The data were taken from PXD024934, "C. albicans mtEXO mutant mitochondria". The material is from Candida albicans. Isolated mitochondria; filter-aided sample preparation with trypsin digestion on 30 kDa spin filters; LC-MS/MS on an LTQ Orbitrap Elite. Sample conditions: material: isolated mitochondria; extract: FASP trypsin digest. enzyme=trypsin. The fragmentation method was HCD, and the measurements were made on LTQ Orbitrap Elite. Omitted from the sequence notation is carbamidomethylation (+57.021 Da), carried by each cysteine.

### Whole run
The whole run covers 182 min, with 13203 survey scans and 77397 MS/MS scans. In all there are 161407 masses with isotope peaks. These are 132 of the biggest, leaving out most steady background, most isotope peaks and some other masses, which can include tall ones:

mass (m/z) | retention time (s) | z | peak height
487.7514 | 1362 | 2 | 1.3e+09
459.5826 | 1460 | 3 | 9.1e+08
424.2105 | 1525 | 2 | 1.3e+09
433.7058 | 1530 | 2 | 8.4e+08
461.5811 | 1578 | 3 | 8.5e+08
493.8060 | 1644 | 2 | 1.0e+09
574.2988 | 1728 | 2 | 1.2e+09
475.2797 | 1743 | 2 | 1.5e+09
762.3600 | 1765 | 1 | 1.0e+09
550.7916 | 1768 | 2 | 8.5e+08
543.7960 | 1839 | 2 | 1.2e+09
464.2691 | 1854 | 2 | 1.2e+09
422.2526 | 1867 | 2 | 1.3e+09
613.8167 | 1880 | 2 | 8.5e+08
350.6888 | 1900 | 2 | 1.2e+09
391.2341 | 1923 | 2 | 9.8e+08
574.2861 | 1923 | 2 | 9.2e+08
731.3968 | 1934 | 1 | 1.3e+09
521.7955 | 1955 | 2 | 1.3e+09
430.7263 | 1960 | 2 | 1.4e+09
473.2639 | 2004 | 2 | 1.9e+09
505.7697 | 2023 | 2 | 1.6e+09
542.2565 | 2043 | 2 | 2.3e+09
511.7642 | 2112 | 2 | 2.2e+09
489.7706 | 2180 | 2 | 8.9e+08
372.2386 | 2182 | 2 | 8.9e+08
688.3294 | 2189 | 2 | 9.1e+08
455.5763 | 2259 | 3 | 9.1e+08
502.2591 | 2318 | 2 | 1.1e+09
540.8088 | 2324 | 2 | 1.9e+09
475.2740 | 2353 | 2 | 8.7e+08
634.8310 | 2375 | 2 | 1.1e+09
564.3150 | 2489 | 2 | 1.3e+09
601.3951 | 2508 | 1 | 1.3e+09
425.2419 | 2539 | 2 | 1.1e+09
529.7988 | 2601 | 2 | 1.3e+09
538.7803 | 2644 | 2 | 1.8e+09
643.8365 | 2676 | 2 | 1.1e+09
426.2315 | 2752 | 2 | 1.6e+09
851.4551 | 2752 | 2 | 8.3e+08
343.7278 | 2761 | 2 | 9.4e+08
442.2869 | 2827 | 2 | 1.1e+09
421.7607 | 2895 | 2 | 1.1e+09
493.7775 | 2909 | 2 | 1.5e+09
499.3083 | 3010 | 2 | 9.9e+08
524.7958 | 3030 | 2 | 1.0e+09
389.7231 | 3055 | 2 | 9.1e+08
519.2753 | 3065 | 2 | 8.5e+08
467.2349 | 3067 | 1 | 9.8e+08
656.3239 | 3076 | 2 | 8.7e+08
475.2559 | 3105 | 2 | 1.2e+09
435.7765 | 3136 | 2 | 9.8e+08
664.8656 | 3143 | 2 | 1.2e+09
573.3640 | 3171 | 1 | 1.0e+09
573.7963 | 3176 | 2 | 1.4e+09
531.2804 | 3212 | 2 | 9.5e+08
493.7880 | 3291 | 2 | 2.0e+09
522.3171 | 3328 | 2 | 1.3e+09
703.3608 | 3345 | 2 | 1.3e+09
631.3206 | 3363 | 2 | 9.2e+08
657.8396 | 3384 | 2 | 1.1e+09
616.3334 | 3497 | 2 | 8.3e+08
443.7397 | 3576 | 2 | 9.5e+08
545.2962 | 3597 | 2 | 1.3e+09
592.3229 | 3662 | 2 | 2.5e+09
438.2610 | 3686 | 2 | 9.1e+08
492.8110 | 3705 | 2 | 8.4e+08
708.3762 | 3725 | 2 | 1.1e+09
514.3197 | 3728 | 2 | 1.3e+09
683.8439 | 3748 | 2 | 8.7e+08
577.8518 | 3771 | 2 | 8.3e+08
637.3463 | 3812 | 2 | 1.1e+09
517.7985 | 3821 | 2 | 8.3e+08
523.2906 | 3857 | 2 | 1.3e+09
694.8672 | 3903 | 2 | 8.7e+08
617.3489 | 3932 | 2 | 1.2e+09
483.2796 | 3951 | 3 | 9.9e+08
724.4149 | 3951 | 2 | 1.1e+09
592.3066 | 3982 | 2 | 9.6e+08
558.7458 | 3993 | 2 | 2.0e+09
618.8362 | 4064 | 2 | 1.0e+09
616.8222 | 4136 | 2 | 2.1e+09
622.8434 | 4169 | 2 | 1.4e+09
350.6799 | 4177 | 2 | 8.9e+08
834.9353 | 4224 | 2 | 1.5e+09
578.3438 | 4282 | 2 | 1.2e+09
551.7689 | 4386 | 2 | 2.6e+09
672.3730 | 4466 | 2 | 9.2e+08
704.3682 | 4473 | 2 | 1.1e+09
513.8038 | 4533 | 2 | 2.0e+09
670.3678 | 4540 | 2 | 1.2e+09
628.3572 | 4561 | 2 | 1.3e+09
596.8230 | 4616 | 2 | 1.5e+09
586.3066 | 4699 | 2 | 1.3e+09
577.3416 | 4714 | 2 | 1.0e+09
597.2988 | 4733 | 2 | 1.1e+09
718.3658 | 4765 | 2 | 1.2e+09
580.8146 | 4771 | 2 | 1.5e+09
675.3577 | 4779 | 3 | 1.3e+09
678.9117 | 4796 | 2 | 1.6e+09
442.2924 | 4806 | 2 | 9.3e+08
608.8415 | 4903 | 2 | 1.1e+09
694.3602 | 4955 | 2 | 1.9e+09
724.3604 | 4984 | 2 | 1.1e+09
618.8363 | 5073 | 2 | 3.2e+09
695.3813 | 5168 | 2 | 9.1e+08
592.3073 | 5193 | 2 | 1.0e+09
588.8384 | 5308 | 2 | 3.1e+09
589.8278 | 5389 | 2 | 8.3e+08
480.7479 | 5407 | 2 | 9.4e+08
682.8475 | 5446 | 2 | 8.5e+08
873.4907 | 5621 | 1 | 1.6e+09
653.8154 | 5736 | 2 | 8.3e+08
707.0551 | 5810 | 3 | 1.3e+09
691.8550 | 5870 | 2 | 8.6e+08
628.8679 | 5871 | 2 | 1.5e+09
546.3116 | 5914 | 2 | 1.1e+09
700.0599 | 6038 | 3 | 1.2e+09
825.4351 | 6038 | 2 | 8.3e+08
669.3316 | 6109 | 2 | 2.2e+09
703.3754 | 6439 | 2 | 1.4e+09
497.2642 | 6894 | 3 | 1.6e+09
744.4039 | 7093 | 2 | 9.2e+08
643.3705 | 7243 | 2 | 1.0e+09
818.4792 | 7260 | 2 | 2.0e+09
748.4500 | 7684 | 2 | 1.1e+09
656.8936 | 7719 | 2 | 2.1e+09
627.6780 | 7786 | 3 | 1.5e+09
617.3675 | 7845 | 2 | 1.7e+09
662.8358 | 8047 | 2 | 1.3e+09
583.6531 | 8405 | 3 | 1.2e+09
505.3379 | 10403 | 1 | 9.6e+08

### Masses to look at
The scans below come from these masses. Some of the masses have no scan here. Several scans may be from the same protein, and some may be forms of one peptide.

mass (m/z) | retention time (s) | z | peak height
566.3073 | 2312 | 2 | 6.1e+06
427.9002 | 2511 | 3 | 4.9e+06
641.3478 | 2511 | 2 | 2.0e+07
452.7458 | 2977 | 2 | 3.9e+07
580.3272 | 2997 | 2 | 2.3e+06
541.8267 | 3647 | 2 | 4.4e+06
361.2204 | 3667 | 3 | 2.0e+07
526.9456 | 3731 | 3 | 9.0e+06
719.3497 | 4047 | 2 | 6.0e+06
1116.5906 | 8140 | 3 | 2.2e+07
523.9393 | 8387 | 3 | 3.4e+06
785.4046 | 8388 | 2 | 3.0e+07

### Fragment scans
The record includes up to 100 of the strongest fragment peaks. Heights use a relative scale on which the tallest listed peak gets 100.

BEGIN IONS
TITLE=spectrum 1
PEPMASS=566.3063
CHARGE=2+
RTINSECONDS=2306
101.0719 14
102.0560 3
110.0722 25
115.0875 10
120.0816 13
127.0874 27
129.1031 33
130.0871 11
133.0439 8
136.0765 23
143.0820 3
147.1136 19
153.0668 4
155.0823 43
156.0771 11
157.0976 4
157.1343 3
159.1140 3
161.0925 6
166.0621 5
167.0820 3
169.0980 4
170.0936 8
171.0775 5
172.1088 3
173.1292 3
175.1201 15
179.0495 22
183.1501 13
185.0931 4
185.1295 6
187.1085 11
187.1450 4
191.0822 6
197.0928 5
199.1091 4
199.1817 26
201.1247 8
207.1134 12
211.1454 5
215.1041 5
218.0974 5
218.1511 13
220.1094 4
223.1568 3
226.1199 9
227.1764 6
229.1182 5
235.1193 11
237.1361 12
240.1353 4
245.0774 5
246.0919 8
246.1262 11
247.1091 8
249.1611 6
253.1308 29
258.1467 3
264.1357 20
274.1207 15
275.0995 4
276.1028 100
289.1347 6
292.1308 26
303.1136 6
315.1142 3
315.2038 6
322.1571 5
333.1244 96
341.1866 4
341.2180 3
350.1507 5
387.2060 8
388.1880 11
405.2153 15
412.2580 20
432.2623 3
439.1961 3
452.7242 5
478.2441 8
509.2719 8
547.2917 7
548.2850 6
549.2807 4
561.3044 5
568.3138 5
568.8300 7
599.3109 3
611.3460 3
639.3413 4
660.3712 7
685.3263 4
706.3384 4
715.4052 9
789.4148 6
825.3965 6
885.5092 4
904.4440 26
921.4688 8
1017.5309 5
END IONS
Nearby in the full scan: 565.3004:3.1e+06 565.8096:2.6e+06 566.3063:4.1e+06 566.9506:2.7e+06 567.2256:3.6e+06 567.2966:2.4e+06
Putative IDs: unidentified

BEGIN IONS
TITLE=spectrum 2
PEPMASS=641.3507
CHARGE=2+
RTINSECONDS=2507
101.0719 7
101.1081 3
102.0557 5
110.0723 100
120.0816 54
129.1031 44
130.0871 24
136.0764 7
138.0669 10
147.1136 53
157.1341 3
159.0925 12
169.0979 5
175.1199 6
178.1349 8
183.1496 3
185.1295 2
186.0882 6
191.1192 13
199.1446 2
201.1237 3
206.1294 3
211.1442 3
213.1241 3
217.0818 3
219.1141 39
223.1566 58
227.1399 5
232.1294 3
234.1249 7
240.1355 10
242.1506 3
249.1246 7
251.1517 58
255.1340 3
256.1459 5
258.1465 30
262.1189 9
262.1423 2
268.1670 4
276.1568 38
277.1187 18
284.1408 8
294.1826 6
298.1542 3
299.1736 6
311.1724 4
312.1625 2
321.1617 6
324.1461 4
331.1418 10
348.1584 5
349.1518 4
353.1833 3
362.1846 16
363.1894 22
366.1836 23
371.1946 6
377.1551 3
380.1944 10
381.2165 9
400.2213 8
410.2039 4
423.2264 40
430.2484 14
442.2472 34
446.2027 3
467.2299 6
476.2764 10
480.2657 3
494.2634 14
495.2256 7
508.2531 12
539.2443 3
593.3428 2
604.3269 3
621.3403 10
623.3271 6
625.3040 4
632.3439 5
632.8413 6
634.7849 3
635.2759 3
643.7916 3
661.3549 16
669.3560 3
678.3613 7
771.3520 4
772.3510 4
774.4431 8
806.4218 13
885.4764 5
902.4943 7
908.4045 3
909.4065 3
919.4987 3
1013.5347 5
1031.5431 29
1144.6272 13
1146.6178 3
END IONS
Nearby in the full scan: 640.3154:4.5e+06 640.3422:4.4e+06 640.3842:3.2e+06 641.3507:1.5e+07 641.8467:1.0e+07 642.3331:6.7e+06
Putative IDs:
  HLEQIGQLSEK 0.90
Labelled peaks:
- 110.0723: imm. H
- 223.1566: a2
- 251.1517: b2
- 147.1136: y1
- 129.1031: y1-H2O
- 276.1568: y2
- 258.1465: y2-H2O
- 1031.5431: y9
- 130.0871: y1-NH3
- 363.1894: y3
- 661.3549: y6
- 362.1846: b3-H2O
- 1144.6272: y10
- 806.4218: b7
- 508.2531: b4
- 476.2764: y4
- 380.1944: b3
- 621.3403: b5
- 774.4431: y7
- 902.4943: y8
- 678.3613: b6
- 101.0719: imm. Q
- 632.8413: p-NH3++
- 299.1736: internal QIG
- 186.0882: internal GQ
- 371.1946: internal LEQ
- 102.0557: imm. E
- 885.4764: y8-NH3
- 632.3439: p-H2O++
- 1013.5347: y9-H2O
- 311.1724: b5++
- 604.3269: y5
- 201.1237: internal LS
- 101.1081: imm. K
- 919.4987: b8
- 353.1833: internal LEQ-H2O
- 242.1506: internal QI
- 217.0818: internal SE
- 593.3428: a5

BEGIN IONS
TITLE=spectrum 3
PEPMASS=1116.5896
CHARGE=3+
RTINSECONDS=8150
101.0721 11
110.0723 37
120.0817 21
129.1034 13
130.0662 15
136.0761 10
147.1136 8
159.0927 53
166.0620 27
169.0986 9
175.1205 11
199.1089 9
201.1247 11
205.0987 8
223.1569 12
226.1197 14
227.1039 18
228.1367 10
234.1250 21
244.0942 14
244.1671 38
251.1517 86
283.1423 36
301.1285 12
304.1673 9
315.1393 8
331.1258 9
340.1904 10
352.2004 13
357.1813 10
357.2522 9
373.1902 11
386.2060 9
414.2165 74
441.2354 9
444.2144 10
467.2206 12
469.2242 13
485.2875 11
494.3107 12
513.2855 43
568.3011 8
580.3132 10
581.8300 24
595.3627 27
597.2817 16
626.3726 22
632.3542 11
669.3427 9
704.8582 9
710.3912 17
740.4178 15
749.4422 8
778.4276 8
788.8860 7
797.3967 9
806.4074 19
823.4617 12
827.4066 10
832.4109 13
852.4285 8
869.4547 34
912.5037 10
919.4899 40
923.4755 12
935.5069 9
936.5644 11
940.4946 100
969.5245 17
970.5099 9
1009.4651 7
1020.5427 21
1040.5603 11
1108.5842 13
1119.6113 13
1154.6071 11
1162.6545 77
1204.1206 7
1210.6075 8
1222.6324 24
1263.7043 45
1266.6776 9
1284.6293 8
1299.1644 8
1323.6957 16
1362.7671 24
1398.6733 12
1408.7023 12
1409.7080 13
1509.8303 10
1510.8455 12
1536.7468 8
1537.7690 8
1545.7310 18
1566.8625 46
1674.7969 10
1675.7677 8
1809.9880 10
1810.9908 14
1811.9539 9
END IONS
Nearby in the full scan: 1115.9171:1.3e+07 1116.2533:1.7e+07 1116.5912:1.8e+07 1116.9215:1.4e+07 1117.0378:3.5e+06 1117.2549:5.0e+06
Putative IDs: no peptide assigned

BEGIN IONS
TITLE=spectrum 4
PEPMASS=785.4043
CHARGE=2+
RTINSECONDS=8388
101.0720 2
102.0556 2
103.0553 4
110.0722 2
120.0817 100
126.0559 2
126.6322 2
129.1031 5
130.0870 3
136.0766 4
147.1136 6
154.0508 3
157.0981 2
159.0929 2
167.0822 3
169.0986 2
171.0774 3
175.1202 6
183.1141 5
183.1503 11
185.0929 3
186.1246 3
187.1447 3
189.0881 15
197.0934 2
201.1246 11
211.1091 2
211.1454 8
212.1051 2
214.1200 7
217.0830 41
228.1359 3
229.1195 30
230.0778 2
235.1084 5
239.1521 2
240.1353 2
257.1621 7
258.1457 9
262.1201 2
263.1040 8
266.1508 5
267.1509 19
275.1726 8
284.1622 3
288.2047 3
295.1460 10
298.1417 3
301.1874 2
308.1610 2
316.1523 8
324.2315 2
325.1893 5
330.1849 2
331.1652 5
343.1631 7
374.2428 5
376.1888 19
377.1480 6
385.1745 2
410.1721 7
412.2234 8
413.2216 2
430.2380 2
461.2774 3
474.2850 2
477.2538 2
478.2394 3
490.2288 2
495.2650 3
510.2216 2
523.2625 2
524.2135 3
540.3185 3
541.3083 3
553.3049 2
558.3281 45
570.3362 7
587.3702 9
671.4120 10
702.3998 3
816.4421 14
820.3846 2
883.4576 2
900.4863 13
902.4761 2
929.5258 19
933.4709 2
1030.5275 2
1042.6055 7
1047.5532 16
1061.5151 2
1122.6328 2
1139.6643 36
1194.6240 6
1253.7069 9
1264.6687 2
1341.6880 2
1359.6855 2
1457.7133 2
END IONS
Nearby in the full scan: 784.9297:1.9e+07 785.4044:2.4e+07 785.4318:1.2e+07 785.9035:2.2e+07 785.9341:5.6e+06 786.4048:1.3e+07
Putative IDs:
  IDFFFNDLPSVQK 0.99
Labelled peaks:
- 120.0817: imm. F
- 558.3281: y5
- 229.1195: b2
- 267.1509: internal FF-CO
- 376.1888: b3
- 1047.5532: y9
- 900.4863: y8
- 183.1503: internal LP-CO
- 201.1246: a2
- 295.1460: internal FF
- 671.4120: y6
- 258.1457: y2-NH3
- 275.1726: y2
- 211.1454: internal LP
- 412.2234: internal PSVQ
- 263.1040: internal DF
- 257.1621: y2-H2O
- 410.1721: internal DFF
- 343.1631: internal NDL
- 377.1480: internal FND
- 1194.6240: y10
- 147.1136: y1
- 235.1084: internal DF-CO
- 374.2428: y3
- 129.1031: y1-H2O
- 266.1508: internal PSV-H2O
- 167.0822: internal PS-H2O
- 495.2650: a4
- 461.2774: y4
- 130.0870: y1-NH3
- 185.0929: internal PS
- 540.3185: y5-H2O
- 228.1359: internal VQ
- 284.1622: internal PSV
- 524.2135: internal FFND
- 490.2288: internal FNDL
- 230.0778: internal ND
- 262.1201: internal FN
- 211.1091: b2-H2O
- 1030.5275: y9-NH3
- 101.0720: imm. Q
- 157.0981: internal PS-CO
- 523.2625: b4
- 883.4576: y8-NH3
- 1341.6880: y11
Probably co-isolated: SEVNPIINDLWLR, charge 2, m/z 784.93; its peaks: y1 175.1202, b2 217.0830, y2 288.2047, b3 316.1523, y3 474.2850, y4 587.3702, y5 702.3998, y6 816.4421, y7 929.5258, y8 1042.6055, y9 1139.6643, y10 1253.7069

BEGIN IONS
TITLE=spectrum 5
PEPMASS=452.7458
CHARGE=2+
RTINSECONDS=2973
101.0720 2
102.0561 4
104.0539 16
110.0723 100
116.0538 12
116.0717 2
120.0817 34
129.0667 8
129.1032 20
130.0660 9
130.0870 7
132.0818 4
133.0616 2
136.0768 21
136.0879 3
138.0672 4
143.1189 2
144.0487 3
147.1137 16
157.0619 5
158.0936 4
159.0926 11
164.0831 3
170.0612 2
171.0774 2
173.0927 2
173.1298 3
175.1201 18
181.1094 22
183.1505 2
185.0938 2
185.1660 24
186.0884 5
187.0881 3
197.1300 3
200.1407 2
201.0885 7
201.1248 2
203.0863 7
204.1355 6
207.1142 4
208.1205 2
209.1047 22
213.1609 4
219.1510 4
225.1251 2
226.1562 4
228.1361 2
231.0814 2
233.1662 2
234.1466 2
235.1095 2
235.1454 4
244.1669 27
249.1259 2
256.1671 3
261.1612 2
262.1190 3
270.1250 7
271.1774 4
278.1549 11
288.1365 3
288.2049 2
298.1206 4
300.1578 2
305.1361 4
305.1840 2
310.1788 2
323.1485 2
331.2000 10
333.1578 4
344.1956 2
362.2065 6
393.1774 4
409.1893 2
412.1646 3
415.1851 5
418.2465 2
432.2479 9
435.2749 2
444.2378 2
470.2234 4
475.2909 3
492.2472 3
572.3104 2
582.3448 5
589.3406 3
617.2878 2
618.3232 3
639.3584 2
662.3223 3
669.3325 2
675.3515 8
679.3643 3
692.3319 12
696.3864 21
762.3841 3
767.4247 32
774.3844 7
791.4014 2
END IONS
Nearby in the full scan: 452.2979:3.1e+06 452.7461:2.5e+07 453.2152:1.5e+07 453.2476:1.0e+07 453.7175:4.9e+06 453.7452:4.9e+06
Putative IDs:
  HANFFLR 0.99
Labelled peaks:
- 110.0723: imm. H
- 120.0817: imm. F
- 767.4247: y6
- 181.1094: a2
- 209.1047: b2
- 696.3864: y5
- 175.1201: y1
- 582.3448: y4
- 186.0884: internal AN
- 271.1774: y2-NH3
- 158.0936: y1-NH3
- 333.1578: internal ANF
- 305.1361: b3-H2O
- 262.1190: internal NF
- 679.3643: y5-NH3
- 418.2465: y3-NH3
- 261.1612: internal FL
- 617.2878: b5
- 233.1662: internal FL-CO
- 409.1893: internal NFF
- 444.2378: p-NH3++
- 288.2049: y2
- 435.2749: y3
- 323.1485: b3

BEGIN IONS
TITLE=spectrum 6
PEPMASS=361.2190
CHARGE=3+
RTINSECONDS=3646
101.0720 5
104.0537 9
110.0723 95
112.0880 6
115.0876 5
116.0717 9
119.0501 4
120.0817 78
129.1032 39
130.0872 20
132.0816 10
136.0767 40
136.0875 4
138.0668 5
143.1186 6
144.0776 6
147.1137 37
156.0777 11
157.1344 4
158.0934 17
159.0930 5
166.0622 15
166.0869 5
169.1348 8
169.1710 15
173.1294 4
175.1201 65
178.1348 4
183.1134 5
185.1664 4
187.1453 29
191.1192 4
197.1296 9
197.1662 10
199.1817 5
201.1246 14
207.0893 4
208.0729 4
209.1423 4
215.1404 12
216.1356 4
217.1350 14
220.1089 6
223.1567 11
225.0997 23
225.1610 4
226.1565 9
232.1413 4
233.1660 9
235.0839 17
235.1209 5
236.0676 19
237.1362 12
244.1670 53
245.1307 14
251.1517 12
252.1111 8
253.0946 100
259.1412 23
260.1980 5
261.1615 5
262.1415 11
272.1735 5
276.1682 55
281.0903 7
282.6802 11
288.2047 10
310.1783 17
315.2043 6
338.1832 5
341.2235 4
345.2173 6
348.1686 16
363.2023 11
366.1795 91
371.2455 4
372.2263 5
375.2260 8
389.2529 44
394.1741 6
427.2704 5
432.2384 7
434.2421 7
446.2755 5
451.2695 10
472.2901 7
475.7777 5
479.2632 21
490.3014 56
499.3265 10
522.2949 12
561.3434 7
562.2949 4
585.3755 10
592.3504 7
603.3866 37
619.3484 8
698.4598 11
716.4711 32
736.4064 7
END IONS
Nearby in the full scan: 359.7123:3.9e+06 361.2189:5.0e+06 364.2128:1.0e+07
Putative IDs:
  IDHLLTLTR 0.99
Labelled peaks:
- 253.0946: internal DH
- 110.0723: imm. H
- 366.1795: b3
- 175.1201: y1
- 490.3014: y4
- 276.1682: y2
- 389.2529: y3
- 603.3866: y5
- 716.4711: y6
- 187.1453: internal LT-CO
- 259.1412: y2-NH3
- 225.0997: internal DH-CO
- 479.2632: b4
- 158.0934: y1-NH3
- 348.1686: b3-H2O
- 201.1246: a2
- 215.1404: internal LT
- 251.1517: internal HL
- 223.1567: internal HL-CO
- 698.4598: y6-H2O
- 451.2695: a4
- 585.3755: y5-H2O
- 197.1296: internal LT-H2O
- 472.2901: y4-H2O
- 592.3504: b5
- 112.0880: imm. R-NH3
- 338.1832: a3
- 427.2704: y7++
- 475.7777: y8-H2O++
- 372.2263: y3-NH3
- 371.2455: y3-H2O

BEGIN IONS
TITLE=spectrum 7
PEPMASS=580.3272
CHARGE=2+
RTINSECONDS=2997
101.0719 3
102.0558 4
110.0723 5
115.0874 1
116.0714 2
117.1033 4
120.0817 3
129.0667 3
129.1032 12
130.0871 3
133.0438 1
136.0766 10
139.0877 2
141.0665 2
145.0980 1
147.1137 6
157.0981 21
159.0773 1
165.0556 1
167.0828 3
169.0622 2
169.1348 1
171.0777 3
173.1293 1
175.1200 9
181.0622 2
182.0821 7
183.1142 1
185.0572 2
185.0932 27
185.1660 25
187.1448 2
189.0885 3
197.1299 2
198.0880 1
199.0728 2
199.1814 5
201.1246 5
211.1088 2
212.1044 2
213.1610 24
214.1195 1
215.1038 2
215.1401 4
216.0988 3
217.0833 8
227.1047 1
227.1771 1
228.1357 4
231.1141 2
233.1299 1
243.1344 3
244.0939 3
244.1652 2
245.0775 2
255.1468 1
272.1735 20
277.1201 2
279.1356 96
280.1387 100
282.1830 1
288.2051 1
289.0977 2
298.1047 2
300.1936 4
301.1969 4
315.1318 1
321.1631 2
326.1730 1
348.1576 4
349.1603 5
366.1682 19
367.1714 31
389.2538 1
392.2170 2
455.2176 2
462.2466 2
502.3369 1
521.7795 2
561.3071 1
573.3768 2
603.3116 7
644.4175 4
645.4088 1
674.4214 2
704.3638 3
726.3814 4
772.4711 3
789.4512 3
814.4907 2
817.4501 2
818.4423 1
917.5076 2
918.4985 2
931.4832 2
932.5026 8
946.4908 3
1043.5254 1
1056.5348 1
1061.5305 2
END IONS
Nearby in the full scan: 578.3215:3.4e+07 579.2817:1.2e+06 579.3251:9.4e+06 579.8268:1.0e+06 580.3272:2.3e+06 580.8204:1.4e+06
Putative IDs:
  VLELTPNTGSK via the M+1 peak 0.85
Labelled peaks:
- 185.1660: a2
- 213.1610: b2
- 129.1032: y1-H2O
- 603.3116: y6
- 147.1137: y1
- 102.0558: imm. E
- 130.0871: y1-NH3
- 704.3638: y7
- 946.4908: y9
- 817.4501: y8
- 521.7795: y10-NH3++
- 392.2170: y4

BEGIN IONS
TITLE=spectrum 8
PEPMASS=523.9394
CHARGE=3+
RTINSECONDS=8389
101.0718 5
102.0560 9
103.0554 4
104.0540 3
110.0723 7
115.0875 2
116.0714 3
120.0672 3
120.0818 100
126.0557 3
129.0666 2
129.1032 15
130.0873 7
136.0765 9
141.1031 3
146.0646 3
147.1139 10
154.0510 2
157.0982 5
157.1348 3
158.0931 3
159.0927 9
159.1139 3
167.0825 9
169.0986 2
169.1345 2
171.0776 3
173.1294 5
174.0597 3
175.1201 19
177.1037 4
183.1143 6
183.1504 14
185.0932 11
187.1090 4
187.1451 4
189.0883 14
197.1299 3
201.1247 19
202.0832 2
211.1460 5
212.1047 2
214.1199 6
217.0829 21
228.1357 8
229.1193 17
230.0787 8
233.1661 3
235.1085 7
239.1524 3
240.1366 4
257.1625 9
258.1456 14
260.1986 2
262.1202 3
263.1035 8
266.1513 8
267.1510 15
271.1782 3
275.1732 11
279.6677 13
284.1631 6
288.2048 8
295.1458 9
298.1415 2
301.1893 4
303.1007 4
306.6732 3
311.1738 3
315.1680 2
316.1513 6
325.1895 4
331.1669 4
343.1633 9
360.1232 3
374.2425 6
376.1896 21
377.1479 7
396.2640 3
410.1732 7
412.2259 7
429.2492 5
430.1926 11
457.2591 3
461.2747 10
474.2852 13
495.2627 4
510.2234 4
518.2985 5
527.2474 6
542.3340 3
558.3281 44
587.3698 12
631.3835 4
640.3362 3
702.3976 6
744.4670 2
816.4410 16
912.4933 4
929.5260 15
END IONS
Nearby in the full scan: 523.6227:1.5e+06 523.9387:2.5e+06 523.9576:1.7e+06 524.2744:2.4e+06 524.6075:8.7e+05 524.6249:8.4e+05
The same neutral mass as scan 4, at another charge and at about the same time. The peaks in common include that scan's b2, b3, y1, y2, y3, y4 and y5.
Putative IDs:
  IDFFFNDLPSVQK 0.99
Labelled peaks:
- 120.0818: imm. F
- 558.3281: y5
- 376.1896: b3
- 201.1247: a2
- 229.1193: b2
- 129.1032: y1-H2O
- 258.1456: y2-NH3
- 279.6677: y5++
- 275.1732: y2
- 461.2747: y4
- 147.1139: y1
- 343.1633: internal NDL
- 257.1625: y2-H2O
- 266.1513: internal PSV-H2O
- 410.1732: internal DFF
- 377.1479: internal FND
- 130.0873: y1-NH3
- 374.2425: y3
- 284.1631: internal PSV
- 101.0718: imm. Q
- 315.1680: internal SVQ
Probably co-isolated: SEVNPIINDLWLR, charge 3, m/z 523.62; its peaks: y1 175.1201, b2 217.0829, y2 288.2048, b3 316.1513, b4 430.1926, y3 474.2852, b5 527.2474, y4 587.3698, b6 640.3362, y5 702.3976, y6 816.4410, y7 929.5260

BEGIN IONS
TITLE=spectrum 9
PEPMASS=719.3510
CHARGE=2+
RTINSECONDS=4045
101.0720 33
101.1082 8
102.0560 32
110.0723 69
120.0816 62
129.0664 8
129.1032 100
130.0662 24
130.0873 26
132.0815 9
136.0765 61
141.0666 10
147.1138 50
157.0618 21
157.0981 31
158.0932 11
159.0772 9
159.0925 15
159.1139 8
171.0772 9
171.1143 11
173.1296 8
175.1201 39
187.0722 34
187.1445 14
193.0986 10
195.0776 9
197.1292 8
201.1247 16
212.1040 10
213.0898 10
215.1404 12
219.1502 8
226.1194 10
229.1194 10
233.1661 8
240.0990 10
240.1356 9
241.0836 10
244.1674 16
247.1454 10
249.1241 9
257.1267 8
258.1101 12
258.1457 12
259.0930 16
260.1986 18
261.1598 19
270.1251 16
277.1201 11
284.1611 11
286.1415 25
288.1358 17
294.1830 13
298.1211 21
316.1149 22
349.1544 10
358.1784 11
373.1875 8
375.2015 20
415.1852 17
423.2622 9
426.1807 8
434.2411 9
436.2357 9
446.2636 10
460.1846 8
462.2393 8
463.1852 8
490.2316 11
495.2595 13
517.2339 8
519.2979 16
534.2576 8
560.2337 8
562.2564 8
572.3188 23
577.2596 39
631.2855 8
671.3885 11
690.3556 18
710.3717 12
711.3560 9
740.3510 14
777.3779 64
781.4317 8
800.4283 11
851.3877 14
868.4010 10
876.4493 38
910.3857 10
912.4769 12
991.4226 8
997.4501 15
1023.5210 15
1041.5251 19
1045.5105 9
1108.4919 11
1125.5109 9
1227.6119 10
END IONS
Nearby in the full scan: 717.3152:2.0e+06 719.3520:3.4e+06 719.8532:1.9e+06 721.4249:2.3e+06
Putative IDs:
  VGEEFVSISDNNK 0.99
Labelled peaks:
- 129.1032: a2
- 777.3779: y7
- 120.0816: imm. F
- 147.1138: y1
- 577.2596: y5
- 876.4493: y8
- 102.0560: imm. E
- 157.0981: b2
- 130.0873: y1-NH3
- 286.1415: b3
- 316.1149: internal GEE
- 375.2015: y3
- 261.1598: y2
- 415.1852: b4
- 1023.5210: y9
- 258.1457: a3
- 490.2316: y4
- 358.1784: y3-NH3
- 534.2576: a5
- 463.1852: internal GEEF
- 101.1082: imm. K
- 562.2564: b5
- 560.2337: y5-NH3
Probably co-isolated: KLEDLSPSTHNMEVPNVSR, charge 3, m/z 718.36; its peaks: y1 175.1201, y5 572.3188, y6 671.3885, y7 800.4283, y9 1045.5105

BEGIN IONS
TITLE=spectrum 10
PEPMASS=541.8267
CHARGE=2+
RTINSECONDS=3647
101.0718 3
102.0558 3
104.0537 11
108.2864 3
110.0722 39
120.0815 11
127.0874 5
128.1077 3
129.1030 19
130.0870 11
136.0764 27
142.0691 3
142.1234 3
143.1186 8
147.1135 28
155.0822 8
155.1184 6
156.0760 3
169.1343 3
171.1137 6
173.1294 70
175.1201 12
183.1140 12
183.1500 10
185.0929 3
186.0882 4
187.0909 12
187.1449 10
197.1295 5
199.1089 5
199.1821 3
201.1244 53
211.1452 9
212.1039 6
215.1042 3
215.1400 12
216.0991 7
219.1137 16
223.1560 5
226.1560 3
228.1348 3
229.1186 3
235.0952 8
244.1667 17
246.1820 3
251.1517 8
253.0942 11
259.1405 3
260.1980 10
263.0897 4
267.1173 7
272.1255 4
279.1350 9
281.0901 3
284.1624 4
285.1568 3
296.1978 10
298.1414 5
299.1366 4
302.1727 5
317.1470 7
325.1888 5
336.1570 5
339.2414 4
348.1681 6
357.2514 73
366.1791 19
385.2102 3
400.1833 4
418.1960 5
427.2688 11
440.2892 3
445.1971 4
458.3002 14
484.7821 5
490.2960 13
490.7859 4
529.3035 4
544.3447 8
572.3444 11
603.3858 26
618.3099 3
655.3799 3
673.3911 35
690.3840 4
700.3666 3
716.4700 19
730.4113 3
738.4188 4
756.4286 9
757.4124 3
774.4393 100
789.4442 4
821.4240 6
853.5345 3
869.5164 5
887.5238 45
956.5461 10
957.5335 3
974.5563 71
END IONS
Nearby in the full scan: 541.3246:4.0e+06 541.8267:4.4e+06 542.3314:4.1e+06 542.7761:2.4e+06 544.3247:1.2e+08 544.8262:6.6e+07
Putative IDs:
  IDHLLTLTR via the M+1 peak 0.85
Labelled peaks:
- 201.1244: a2
- 110.0722: imm. H
- 603.3858: y5
- 716.4700: y6
- 366.1791: b3
- 490.2960: y4
- 175.1201: y1
- 427.2688: y7++
- 348.1681: b3-H2O
- 484.7821: y8++
- 229.1186: b2
- 853.5345: y7
- 259.1405: y2-NH3

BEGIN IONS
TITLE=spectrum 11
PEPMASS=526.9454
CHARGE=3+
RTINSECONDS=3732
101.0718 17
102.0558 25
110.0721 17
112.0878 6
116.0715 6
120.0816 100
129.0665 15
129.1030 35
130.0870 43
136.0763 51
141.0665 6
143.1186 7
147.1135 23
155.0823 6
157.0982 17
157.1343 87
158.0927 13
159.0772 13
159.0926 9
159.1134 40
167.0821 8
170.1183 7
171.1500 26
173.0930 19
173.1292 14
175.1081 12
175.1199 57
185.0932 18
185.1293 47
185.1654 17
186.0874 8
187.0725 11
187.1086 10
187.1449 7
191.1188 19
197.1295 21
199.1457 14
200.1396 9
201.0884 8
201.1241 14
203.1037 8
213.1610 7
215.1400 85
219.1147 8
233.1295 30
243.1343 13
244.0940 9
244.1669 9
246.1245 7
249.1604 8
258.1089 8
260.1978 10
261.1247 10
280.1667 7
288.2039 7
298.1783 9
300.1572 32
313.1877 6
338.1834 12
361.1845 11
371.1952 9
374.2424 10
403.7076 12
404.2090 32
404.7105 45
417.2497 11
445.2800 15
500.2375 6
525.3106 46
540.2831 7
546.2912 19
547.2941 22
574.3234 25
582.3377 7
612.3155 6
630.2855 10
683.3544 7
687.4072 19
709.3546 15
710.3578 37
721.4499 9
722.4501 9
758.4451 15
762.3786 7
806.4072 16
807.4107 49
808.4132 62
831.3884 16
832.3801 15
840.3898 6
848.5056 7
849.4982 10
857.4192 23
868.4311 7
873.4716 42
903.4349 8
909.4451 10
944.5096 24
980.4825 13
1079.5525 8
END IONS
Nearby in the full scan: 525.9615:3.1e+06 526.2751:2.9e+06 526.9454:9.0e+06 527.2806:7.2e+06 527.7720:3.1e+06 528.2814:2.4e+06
Putative IDs: unknown

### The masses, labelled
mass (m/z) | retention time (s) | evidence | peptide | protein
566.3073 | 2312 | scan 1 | unknown | -
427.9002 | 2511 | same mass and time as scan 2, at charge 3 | HLEQIGQLSEK | RPN7
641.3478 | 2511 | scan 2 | HLEQIGQLSEK | RPN7
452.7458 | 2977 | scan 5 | HANFFLR | RPN7
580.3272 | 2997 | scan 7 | VLELTPNTGSK via the M+1 peak | RPN7
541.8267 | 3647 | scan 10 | IDHLLTLTR via the M+1 peak | RPN7
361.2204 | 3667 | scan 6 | IDHLLTLTR | RPN7
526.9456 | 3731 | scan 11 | unknown | -
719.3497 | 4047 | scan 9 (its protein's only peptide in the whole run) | VGEEFVSISDNNK | SEC7 (rests on one peptide)
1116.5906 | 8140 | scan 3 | unknown | -
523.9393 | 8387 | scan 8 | IDFFFNDLPSVQK | RPN7
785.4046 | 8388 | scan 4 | IDFFFNDLPSVQK | RPN7

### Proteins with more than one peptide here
- Scans 2, 4, 5, 6, 7, 8 and 10: 5 peptides of Proteasome regulatory particle lid subunit (RPN7, A0A1D8PTV0). These scans cover residues 127-170 and 295-301 of its 400 residues.